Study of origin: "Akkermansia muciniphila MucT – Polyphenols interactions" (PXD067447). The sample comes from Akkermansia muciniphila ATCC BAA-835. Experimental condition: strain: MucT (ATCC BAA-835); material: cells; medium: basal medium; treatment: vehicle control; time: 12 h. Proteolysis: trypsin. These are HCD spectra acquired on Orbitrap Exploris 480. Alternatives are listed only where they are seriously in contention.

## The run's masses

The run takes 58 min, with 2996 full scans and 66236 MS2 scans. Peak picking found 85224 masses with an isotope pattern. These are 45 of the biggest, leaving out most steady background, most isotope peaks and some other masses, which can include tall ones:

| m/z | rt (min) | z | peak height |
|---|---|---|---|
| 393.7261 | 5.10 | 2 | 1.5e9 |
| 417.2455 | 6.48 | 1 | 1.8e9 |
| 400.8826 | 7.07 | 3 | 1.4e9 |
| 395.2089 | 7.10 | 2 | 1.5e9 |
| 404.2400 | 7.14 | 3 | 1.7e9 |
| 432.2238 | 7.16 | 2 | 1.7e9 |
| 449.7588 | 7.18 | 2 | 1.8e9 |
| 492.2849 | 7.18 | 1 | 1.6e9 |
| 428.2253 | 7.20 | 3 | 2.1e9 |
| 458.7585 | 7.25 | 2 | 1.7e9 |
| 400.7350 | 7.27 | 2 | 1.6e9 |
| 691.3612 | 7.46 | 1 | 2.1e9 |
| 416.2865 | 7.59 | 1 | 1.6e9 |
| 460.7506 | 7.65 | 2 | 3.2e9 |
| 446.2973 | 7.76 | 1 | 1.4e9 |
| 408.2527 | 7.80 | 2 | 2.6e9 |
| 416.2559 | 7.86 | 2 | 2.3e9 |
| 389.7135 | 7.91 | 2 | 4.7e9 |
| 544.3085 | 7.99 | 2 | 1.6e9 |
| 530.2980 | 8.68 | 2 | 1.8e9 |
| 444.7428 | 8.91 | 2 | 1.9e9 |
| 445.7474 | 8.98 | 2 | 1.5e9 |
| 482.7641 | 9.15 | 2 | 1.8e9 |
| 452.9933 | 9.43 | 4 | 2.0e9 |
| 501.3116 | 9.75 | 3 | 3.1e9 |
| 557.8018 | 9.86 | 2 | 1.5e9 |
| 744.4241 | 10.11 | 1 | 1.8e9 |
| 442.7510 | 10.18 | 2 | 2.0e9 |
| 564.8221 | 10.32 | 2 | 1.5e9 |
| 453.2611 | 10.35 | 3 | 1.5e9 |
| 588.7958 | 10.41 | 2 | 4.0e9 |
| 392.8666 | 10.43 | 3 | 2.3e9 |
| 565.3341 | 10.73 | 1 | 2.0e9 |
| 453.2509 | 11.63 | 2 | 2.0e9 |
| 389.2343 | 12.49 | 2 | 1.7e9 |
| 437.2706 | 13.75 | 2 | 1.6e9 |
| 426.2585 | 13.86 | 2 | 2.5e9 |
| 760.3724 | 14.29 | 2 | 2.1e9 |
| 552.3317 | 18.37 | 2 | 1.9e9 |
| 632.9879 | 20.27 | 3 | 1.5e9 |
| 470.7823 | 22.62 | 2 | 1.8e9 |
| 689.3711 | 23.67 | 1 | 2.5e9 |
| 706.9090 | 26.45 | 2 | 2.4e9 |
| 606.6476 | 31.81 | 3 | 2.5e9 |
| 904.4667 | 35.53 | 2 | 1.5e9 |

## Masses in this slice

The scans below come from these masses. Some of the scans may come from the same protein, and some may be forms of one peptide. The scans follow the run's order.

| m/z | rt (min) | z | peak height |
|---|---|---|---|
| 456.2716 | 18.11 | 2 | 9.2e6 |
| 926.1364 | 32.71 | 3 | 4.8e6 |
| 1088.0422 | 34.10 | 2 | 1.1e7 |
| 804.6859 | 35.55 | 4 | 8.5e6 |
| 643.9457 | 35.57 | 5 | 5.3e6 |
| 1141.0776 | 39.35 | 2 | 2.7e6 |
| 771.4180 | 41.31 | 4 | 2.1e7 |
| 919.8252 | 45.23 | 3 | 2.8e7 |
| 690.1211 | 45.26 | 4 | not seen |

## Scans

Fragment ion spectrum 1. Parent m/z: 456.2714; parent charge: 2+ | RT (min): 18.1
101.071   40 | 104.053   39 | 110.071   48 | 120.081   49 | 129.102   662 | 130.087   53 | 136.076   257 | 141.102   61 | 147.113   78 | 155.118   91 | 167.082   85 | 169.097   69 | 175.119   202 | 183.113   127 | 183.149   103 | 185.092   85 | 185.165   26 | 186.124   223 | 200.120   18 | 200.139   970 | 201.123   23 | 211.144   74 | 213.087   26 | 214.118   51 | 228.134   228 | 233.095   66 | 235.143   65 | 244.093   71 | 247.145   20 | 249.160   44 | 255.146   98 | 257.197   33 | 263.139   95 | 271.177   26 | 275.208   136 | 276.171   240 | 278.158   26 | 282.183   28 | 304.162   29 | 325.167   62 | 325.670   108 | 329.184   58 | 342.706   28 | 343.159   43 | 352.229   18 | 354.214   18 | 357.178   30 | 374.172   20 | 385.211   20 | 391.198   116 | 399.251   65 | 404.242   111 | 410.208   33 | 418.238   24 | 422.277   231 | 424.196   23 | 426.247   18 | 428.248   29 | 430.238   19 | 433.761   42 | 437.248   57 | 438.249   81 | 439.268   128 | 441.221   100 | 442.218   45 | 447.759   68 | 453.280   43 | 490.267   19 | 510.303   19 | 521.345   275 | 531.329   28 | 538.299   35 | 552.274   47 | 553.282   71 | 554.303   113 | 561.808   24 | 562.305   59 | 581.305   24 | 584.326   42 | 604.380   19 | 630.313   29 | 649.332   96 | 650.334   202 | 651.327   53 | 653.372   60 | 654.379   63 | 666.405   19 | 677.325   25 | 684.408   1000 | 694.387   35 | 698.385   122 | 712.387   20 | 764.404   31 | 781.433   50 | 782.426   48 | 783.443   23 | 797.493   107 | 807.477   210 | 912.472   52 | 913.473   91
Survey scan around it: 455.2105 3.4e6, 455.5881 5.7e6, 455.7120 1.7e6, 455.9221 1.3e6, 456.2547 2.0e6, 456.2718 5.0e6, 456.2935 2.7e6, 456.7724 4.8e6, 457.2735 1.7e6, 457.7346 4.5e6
Candidate peptides:
* NLYVFKK, probability 99%
Source protein: Enolase (eno, A0AAX0WI26)
Peak identities:
147.11	y1 +K
275.21	y2 +K
422.28	y3 +F
521.35	y4 +V
684.41	y5 +Y
342.71	y5^2
797.49	y6 +L
399.25	y6^2
228.13	b2 +NL
391.20	b3 +Y
490.27	b4 +V
129.10	y1-H2O
130.09	y1-NH3
257.20	y2-H2O
374.17	b3-NH3
200.14	a2
447.76	prec-NH3^2
410.21	int(YVF)
538.30	int(YVFK)
120.08	Imm-F
136.08	Imm-Y
Likely co-fragmented peptide: GGKPLMQVLHER, charge 3, m/z 455.59; its peaks: y1 175.12, y2 304.16, y3 441.22, b5 453.28, y4 554.30, b6 584.33, y5 653.37, b7 712.39, y6 781.43, y7 912.47

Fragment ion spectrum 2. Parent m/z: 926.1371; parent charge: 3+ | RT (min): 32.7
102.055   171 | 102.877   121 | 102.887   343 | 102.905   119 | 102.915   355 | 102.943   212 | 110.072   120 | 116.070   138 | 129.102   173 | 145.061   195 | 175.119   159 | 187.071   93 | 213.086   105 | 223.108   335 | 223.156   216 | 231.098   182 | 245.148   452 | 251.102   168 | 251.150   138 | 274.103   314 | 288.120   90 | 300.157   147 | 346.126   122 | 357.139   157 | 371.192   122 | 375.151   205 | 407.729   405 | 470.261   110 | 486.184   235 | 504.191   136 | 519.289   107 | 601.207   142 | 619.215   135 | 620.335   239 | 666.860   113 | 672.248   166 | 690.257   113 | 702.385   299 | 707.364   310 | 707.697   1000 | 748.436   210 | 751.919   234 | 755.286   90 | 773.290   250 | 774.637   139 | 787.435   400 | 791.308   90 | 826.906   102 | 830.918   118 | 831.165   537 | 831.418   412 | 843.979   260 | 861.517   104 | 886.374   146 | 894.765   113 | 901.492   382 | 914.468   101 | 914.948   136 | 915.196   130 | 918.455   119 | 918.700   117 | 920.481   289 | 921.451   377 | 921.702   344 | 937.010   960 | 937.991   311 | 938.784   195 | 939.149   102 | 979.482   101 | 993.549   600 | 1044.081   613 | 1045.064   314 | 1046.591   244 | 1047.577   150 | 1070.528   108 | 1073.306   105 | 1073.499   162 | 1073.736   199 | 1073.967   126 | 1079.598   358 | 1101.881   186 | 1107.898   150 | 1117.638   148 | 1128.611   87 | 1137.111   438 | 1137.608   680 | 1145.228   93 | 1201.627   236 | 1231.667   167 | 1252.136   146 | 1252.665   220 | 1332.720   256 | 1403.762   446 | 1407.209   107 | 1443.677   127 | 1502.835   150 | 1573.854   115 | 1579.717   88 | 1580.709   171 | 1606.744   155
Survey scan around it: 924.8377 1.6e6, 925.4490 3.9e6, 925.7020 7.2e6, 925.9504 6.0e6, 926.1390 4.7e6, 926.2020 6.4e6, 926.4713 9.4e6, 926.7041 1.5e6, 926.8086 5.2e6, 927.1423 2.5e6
Candidate peptides:
* SGETEDATIADIAVATNAGQIKTGSLSR, probability 99%
Source protein: Enolase (eno, A0AAX0WI26)
Peak identities:
175.12	y1 +R
519.29	y5
620.34	y6 +T
748.44	y7 +K
861.52	y8 +I
1046.59	y10 +GQ
1117.64	y11 +A
1231.67	y12 +N
1332.72	y13 +T
666.86	y13^2
1403.76	y14 +A
702.39	y14^2
1502.84	y15 +V
751.92	y15^2
1573.85	y16 +A
787.44	y16^2
843.98	y17^2 +I
901.49	y18^2 +D
937.01	y19^2 +A
993.55	y20^2 +I
1044.08	y21^2 +T
1079.60	y22^2 +A
1137.11	y23^2 +D
1201.63	y24^2 +E
1252.14	y25^2 +T
145.06	b2 +SG
274.10	b3 +E
375.15	b4 +T
504.19	b5 +E
619.22	b6 +D
690.26	b7 +A
791.31	b8 +T
1128.61	y23-NH3^2
357.14	b4-H2O
486.18	b5-H2O
601.21	b6-H2O
672.25	b7-H2O
773.29	b8-H2O
886.37	b9-H2O
1070.53	b22-NH3^2
187.07	int(GE)
213.09	int(ET-H2O)
231.10	int(ET)
288.12	int(GET)
300.16	int(IAD)
346.13	int(TED)
371.19	int(ADIA)
102.06	Imm-E
1137.61	y23^2+i

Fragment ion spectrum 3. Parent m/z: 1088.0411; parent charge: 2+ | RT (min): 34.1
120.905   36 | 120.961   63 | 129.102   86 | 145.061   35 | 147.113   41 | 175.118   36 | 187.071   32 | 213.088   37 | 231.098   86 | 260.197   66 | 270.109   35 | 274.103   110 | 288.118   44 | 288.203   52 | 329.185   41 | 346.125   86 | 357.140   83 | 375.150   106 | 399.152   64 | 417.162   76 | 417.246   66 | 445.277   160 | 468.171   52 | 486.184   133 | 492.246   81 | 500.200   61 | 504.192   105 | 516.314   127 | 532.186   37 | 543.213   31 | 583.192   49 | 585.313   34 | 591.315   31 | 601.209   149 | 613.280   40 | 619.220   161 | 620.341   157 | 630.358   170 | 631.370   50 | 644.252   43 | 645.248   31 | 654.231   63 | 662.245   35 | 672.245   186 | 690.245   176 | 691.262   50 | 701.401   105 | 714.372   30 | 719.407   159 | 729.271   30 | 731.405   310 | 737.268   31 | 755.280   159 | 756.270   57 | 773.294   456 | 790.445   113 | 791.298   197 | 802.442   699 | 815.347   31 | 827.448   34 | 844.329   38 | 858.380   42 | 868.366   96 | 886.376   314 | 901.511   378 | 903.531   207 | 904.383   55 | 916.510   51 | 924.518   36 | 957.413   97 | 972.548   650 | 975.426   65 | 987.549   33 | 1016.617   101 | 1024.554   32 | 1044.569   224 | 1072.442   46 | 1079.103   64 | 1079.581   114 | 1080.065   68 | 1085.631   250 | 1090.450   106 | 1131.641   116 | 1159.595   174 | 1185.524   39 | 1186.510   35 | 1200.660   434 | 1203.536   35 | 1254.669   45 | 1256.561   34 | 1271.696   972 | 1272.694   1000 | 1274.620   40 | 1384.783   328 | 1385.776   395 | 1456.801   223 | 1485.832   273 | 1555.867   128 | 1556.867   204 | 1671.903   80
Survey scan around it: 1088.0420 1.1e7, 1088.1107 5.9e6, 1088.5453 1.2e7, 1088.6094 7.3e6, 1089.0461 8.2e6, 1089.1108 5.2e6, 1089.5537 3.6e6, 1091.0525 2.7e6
Against scan 2, this peptide measures about 601.32 Da lighter. The peaks in common include that scan's b2, b3, b4, b5, b6 and b8. Shifted by that mass: scan 2's y7 to 147.11 (y1 here), y8 to 260.20 (y2 here), y10 to 445.28 (y4 here), y11 to 516.31 (y5 here), y12 to 630.36 (y6 here).
Candidate peptides:
* SGETEDATIADIAVATNAGQIK, probability 99%
Source protein: Enolase (eno, A0AAX0WI26)
Peak identities:
147.11	y1 +K
260.20	y2 +I
445.28	y4 +GQ
516.31	y5 +A
630.36	y6 +N
731.41	y7 +T
802.44	y8 +A
901.51	y9 +V
972.55	y10 +A
1085.63	y11 +I
1200.66	y12 +D
1271.70	y13 +A
1384.78	y14 +I
1485.83	y15 +T
1556.87	y16 +A
1671.90	y17 +D
145.06	b2 +SG
274.10	b3 +E
375.15	b4 +T
504.19	b5 +E
619.22	b6 +D
791.30	b8 +AT
904.38	b9 +I
975.43	b10 +A
1090.45	b11 +D
1203.54	b12 +I
129.10	y1-H2O
714.37	y7-NH3
1254.67	y13-NH3
827.45	y17-H2O^2
357.14	b4-H2O
486.18	b5-H2O
601.21	b6-H2O
672.25	b7-H2O
773.29	b8-H2O
886.38	b9-H2O
957.41	b10-H2O
1072.44	b11-H2O
1185.52	b12-H2O
1256.56	b13-H2O
187.07	int(GE)
213.09	int(ET-H2O)
231.10	int(ET)
270.11	int(GET-H2O)
288.12	int(GET)
346.13	int(TED)
417.16	int(GETE)
1272.69	y13+i
1385.78	y14+i
Likely co-fragmented peptide: KAEYKVAILDGAILSADEIR, charge 2, m/z 1088.11; its peaks: y1 175.12, y2 288.20, y3 417.25, b4 492.25, b5 620.34, b6 719.41, b7 790.45, b8 903.53, y8 916.51, y9 987.55, b9 1016.62, y10 1044.57, b10 1131.64, y11 1159.60, y14 1456.80, y15 1555.87

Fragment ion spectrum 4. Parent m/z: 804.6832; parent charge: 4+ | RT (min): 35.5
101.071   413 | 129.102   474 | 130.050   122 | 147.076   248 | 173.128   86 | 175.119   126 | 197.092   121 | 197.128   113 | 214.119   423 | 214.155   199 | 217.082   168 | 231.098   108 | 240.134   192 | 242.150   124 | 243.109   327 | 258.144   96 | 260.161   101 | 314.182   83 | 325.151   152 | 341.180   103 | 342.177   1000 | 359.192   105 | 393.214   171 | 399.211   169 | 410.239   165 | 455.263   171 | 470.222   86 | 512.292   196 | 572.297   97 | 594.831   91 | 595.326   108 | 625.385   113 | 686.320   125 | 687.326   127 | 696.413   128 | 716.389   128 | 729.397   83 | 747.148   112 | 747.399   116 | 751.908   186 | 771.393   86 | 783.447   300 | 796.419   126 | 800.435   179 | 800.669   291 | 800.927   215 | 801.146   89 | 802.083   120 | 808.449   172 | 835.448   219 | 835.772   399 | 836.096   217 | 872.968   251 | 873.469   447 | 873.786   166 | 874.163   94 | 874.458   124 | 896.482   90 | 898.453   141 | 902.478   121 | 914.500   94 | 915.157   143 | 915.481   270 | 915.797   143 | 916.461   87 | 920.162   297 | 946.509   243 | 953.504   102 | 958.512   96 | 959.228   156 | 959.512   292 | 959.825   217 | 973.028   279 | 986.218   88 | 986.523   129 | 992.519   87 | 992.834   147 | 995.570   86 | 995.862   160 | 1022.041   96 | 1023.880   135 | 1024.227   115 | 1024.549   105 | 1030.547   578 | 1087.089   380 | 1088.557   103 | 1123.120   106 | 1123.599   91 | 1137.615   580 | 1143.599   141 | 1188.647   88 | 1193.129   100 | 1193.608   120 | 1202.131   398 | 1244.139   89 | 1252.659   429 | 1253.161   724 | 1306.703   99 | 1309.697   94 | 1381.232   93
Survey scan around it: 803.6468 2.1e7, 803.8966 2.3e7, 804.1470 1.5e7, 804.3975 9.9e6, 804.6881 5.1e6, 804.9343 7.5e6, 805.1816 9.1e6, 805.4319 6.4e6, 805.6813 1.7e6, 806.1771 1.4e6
Candidate peptides:
* VNQIGSLTETLDTVELAKDNKYSAIISHR, probability 99%
Source protein: Enolase (eno, A0AAX0WI26)
Peak identities:
175.12	y1 +R
399.21	y3 +SH
625.39	y5 +II
696.41	y6 +A
783.45	y7 +S
946.51	y8 +Y
1188.65	y10 +NK
594.83	y10^2
716.39	y12^2 +KD
751.91	y13^2 +A
808.45	y14^2 +L
872.97	y15^2 +E
973.03	y17^2 +TV
1030.55	y18^2 +D
1087.09	y19^2 +L
1137.62	y20^2 +T
1202.13	y21^2 +E
1252.66	y22^2 +T
835.45	y22^3
1381.23	y25^2 +GSL
214.12	b2 +VN
342.18	b3 +Q
455.26	b4 +I
512.29	b5 +G
1022.04	y18-NH3^2
1193.13	y21-H2O^2
1193.61	y21-NH3^2
1244.14	y22-NH3^2
197.09	b2-NH3
325.15	b3-NH3
796.42	b8-NH3
314.18	a3
800.44	prec-NH3^4
214.16	int(QI-CO)
217.08	int(DT)
231.10	int(TE)
240.13	int(IGS-H2O)
242.15	int(QI)
243.11	int(NQ)
258.14	int(IGS)
359.19	int(GSLT)
101.07	Imm-Q
873.47	y15^2+i
1253.16	y22^2+i

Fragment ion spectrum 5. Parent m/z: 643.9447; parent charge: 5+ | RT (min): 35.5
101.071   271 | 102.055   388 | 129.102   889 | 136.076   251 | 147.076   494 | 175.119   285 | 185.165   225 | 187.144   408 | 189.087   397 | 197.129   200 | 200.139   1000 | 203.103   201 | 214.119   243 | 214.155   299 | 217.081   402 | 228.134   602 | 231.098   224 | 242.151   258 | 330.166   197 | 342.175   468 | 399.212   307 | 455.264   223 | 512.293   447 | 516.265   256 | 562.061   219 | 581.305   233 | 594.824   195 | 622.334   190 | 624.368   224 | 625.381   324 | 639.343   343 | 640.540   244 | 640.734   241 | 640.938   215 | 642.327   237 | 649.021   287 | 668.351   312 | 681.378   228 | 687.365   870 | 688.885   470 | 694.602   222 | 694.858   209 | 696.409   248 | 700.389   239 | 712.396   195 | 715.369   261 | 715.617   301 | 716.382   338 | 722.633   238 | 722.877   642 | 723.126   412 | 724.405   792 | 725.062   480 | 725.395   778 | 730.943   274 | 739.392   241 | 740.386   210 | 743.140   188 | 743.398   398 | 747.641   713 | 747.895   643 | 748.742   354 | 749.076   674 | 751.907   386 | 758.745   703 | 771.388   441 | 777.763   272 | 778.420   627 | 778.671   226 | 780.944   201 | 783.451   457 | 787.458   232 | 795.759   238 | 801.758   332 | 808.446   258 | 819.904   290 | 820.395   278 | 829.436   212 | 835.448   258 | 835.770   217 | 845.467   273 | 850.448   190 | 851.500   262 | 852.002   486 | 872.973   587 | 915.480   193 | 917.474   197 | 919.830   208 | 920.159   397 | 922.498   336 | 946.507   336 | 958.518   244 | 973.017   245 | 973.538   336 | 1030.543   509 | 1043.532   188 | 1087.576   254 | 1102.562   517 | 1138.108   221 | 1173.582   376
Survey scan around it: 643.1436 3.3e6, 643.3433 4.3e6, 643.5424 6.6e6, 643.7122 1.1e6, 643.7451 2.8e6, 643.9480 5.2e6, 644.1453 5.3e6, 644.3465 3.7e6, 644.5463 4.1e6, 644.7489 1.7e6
Same neutral mass as scan 4, in a different charge state and at about the same time. Recurring here: scan 4's y10^2, y12^2, y13^2, y14^2, y15^2, y17^2, y18^2 and y22^3.
Candidate peptides:
* VNQIGSLTETLDTVELAKDNKYSAIISHR, probability 99%
Source protein: Enolase (eno, A0AAX0WI26)
Peak identities:
175.12	y1 +R
399.21	y3 +SH
625.38	y5 +II
696.41	y6 +A
783.45	y7 +S
946.51	y8 +Y
594.82	y10^2 +NK
716.38	y12^2 +KD
751.91	y13^2 +A
808.45	y14^2 +L
872.97	y15^2 +E
922.50	y16^2 +V
973.02	y17^2 +T
649.02	y17^3
1030.54	y18^2 +D
687.37	y18^3
725.06	y19^3 +L
758.75	y20^3 +T
801.76	y21^3 +E
835.45	y22^3 +T
214.12	b2 +VN
342.18	b3 +Q
455.26	b4 +I
512.29	b5 +G
712.40	b7 +SL
1043.53	b10 +TET
743.40	y13-NH3^2
581.31	b6-H2O
640.54	prec-NH3^5
330.17	int(TLD)
101.07	Imm-Q
102.06	Imm-E
136.08	Imm-Y
725.40	y19^3+i

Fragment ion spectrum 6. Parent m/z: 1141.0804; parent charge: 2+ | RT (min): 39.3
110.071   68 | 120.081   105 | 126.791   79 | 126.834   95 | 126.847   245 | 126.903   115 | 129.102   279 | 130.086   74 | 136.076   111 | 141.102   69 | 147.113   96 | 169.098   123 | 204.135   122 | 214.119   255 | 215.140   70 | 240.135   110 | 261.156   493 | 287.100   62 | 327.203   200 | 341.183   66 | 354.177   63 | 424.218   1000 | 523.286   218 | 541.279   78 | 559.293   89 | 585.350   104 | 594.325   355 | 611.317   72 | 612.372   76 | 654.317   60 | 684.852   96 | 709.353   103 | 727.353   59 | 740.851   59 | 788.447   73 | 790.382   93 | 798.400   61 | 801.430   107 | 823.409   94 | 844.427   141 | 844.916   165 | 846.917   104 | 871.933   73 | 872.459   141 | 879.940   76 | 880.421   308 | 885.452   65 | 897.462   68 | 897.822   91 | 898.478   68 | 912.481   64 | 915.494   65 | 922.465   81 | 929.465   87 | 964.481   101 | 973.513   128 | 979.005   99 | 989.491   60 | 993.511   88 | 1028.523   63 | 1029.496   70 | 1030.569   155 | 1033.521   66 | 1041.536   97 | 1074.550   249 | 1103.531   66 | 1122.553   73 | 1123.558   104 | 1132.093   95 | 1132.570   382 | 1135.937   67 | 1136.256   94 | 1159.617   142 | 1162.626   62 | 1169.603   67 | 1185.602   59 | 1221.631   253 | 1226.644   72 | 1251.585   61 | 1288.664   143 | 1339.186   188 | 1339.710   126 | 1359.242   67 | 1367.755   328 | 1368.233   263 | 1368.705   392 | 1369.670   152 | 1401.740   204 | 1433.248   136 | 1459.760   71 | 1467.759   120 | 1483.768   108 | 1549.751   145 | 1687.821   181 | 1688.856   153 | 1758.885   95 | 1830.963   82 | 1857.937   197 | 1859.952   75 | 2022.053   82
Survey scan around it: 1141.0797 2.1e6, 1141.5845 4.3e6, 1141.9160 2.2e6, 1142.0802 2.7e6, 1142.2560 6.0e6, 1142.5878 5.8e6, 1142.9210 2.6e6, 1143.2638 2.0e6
Candidate peptides:
* YNQLLRIEEELGNDAVYGGK, probability 99%
Source protein: Enolase (eno, A0AAX0WI26)
Peak identities:
147.11	y1 +K
204.14	y2 +G
261.16	y3 +G
424.22	y4 +Y
523.29	y5 +V
594.33	y6 +A
709.35	y7 +D
823.41	y8 +N
880.42	y9 +G
993.51	y10 +L
1122.55	y11 +E
1251.59	y12 +E
788.45	b6
1030.57	b8 +IE
1159.62	b9 +E
1288.66	b10 +E
1401.74	b11 +L
1687.82	b14 +GND
844.43	b14^2
1758.89	b15 +A
879.94	b15^2
1857.94	b16 +V
929.47	b16^2
129.10	y1-H2O
130.09	y1-NH3
1132.09	prec-H2O^2
1132.57	prec-NH3^2
287.10	int(GND)
136.08	Imm-Y
Likely co-fragmented peptide: VNLMTMGPEGAKITNASQLVFFTTATDRNPAK, charge 3, m/z 1141.92; its peaks: b2 214.12, b3 327.20, b5 559.29, y5 585.35, y8 872.46, y9 973.51, y10 1074.55, y11 1221.63, y13 1467.76

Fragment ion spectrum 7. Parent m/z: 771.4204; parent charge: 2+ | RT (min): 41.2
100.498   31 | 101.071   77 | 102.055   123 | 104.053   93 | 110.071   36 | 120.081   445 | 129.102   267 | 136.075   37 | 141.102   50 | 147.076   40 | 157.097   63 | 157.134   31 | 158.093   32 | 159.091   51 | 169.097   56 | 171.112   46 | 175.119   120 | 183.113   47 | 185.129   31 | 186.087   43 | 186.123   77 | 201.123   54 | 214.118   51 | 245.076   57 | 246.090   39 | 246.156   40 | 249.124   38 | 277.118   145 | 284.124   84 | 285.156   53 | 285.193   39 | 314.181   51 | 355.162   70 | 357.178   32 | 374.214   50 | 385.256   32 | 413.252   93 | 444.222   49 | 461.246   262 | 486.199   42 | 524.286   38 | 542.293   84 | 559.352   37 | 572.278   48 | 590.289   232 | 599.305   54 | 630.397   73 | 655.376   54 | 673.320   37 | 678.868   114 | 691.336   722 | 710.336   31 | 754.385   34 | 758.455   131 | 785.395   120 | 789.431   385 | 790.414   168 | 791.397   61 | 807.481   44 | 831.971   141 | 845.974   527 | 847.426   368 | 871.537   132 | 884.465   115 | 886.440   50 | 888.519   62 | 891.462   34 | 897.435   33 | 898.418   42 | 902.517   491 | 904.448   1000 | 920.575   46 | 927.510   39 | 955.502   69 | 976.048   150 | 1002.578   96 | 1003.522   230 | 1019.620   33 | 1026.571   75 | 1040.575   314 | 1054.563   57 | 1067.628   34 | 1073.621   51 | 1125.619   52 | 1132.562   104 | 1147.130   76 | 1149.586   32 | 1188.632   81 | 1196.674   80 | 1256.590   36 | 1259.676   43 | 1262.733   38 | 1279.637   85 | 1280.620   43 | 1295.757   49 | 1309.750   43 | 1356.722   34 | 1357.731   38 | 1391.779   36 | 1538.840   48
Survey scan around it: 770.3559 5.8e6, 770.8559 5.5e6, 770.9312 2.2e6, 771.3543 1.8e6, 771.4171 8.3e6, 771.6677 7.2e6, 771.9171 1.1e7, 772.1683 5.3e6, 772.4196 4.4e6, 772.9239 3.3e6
Candidate peptides: not identified
A peptide near this m/z would explain some peaks: GKGAVEGWVAVVRPGNILFEVGGVTESQAR, charge 4, m/z 771.42; its peaks: y1 175.12, b2 186.12, y2 246.16, b4 314.18, y3 374.21, b5 413.25, y4 461.25, b6 542.29, y5 590.29, y6 691.34, b8 785.40, y8 847.43, b9 884.47, y9 904.45, b10 955.50, y10 1003.52, b11 1054.56, y11 1132.56

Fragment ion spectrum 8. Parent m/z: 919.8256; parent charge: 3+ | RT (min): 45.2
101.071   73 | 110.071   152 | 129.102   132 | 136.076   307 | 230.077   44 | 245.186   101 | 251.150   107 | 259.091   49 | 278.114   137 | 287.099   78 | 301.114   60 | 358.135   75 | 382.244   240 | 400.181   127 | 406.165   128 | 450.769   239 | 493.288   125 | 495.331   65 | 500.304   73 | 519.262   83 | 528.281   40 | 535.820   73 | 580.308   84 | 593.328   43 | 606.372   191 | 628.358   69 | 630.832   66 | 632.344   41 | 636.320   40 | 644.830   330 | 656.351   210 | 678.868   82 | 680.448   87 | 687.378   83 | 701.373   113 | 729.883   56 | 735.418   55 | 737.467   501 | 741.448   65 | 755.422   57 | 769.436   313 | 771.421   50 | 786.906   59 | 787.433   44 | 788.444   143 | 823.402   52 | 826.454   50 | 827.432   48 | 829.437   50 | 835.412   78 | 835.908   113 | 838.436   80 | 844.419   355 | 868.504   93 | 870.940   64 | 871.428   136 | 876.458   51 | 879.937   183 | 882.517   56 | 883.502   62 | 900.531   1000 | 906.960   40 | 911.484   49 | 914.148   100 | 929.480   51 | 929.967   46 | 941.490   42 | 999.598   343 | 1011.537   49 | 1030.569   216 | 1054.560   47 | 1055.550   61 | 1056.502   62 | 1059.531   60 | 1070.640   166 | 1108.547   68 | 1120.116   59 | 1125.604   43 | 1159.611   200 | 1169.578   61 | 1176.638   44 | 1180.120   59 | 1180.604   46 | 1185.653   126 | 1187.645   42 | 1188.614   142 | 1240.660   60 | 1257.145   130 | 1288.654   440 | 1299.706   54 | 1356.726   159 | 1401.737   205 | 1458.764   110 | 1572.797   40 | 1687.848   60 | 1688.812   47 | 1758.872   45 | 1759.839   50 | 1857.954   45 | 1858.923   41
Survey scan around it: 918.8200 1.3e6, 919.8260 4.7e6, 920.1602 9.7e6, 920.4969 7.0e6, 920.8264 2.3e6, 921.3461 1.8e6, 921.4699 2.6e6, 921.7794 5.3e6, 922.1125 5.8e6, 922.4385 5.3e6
Relative to scan 6, this peptide measures about 476.31 Da heavier. Shared peaks include that scan's b8, b9, b10, b11, b14^2, b15, b15^2 and b16^2. Moved by the same mass: that scan's y2 to 680.45 (y6 here), y3 to 737.47 (y7 here), y4 to 900.53 (y8 here), y5 to 999.60 (y9 here), y6 to 1070.64 (y10 here).
Candidate peptides:
* YNQLLRIEEELGNDAVYGGKIHIL, probability 99%
Source protein: Enolase (eno, A0AAX0WI26)
Peak identities:
245.19	y2 +IL
382.24	y3 +H
495.33	y4 +I
680.45	y6 +GK
737.47	y7 +G
900.53	y8 +Y
450.77	y8^2
999.60	y9 +V
500.30	y9^2
1070.64	y10 +A
535.82	y10^2
1185.65	y11 +D
1299.71	y12 +N
1356.73	y13 +G
678.87	y13^2
1120.12	y20^2
278.11	b2 +YN
519.26	b4 +QL
632.34	b5 +L
788.44	b6 +R
1030.57	b8 +IE
1159.61	b9 +E
580.31	b9^2
1288.65	b10 +E
644.83	b10^2
1401.74	b11 +L
701.37	b11^2
1458.76	b12 +G
729.88	b12^2
1572.80	b13 +N
786.91	b13^2
844.42	b14^2 +D
1758.87	b15 +A
879.94	b15^2
929.48	b16^2 +V
1188.61	b21^2
1257.15	b22^2 +H
1054.56	y19-H2O^2
771.42	b6-NH3
636.32	b10-NH3^2
835.41	b14-H2O^2
835.91	b14-NH3^2
870.94	b15-H2O^2
871.43	b15-NH3^2
914.15	prec-NH3^3
230.08	int(ND)
251.15	int(IH)
259.09	int(EE)
287.10	int(GND)
301.11	int(NDA)
358.14	int(GNDA)
400.18	int(LGND)
528.28	int(RIEE)
101.07	Imm-Q
110.07	Imm-H
136.08	Imm-Y

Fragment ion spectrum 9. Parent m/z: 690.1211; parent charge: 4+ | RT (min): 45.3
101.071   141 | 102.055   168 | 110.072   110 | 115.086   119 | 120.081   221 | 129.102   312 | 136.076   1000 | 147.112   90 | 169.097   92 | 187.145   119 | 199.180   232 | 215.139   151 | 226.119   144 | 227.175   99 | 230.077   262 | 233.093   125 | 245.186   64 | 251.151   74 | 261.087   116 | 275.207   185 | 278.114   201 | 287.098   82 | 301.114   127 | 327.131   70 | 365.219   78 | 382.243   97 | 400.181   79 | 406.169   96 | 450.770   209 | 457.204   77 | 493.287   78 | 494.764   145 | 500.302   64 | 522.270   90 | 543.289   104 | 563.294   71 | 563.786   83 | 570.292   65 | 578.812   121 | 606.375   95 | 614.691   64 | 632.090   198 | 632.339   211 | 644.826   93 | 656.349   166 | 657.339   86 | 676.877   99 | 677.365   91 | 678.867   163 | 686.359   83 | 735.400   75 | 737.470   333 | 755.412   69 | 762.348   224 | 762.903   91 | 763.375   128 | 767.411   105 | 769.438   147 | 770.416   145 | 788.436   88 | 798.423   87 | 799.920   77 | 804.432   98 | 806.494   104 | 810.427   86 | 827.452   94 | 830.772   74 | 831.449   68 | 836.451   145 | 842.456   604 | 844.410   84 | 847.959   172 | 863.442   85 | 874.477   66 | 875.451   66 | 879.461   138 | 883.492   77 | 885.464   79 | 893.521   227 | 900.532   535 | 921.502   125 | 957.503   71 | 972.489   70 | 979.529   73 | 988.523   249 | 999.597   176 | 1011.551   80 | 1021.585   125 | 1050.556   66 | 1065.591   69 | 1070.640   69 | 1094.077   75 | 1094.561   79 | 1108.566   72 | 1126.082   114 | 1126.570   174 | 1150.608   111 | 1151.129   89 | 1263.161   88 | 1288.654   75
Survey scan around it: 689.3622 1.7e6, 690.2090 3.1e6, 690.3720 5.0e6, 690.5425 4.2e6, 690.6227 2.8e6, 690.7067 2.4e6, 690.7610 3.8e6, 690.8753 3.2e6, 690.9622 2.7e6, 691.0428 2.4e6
The same neutral mass as scan 8, in a different charge state and at about the same time. Recurring here: scan 8's y3, y7, y8, y8^2, y9, y9^2, y10 and y13^2.
Candidate peptides:
* YNQLLRIEEELGNDAVYGGKIHIL, probability 99%
Source protein: Enolase (eno, A0AAX0WI26)
Peak identities:
245.19	y2 +IL
382.24	y3 +H
737.47	y7
900.53	y8 +Y
450.77	y8^2
999.60	y9 +V
500.30	y9^2
1070.64	y10 +A
678.87	y13^2 +GND
735.40	y14^2 +L
799.92	y15^2 +E
657.34	y18^3 +IEE
827.45	y22^3
278.11	b2 +YN
406.17	b3 +Q
632.34	b5 +LL
788.44	b6 +R
1288.65	b10
644.83	b10^2
844.41	b14^2
227.18	y2-H2O
883.49	y8-NH3
261.09	b2-NH3
770.42	b6-H2O
287.10	int(GND)
301.11	int(NDA)
400.18	int(LGND)
101.07	Imm-Q
102.06	Imm-E
110.07	Imm-H
136.08	Imm-Y

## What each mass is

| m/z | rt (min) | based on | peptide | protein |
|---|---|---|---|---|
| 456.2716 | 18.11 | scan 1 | NLYVFKK | eno |
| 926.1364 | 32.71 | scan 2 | SGETEDATIADIAVATNAGQIKTGSLSR | eno |
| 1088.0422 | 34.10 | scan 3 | SGETEDATIADIAVATNAGQIK | eno |
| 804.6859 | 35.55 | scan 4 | VNQIGSLTETLDTVELAKDNKYSAIISHR | eno |
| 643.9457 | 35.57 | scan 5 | VNQIGSLTETLDTVELAKDNKYSAIISHR | eno |
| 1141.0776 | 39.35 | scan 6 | YNQLLRIEEELGNDAVYGGK | eno |
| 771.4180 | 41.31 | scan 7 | unknown | - |
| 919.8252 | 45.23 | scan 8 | YNQLLRIEEELGNDAVYGGKIHIL | eno |
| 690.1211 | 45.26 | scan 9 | YNQLLRIEEELGNDAVYGGKIHIL | eno |

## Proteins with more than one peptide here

- Scans 1, 2, 3, 4, 5, 6, 8 and 9: 6 peptides of Enolase (eno, A0AAX0WI26). These scans cover residues 256-262, 343-399 and 406-429 of its 429 residues.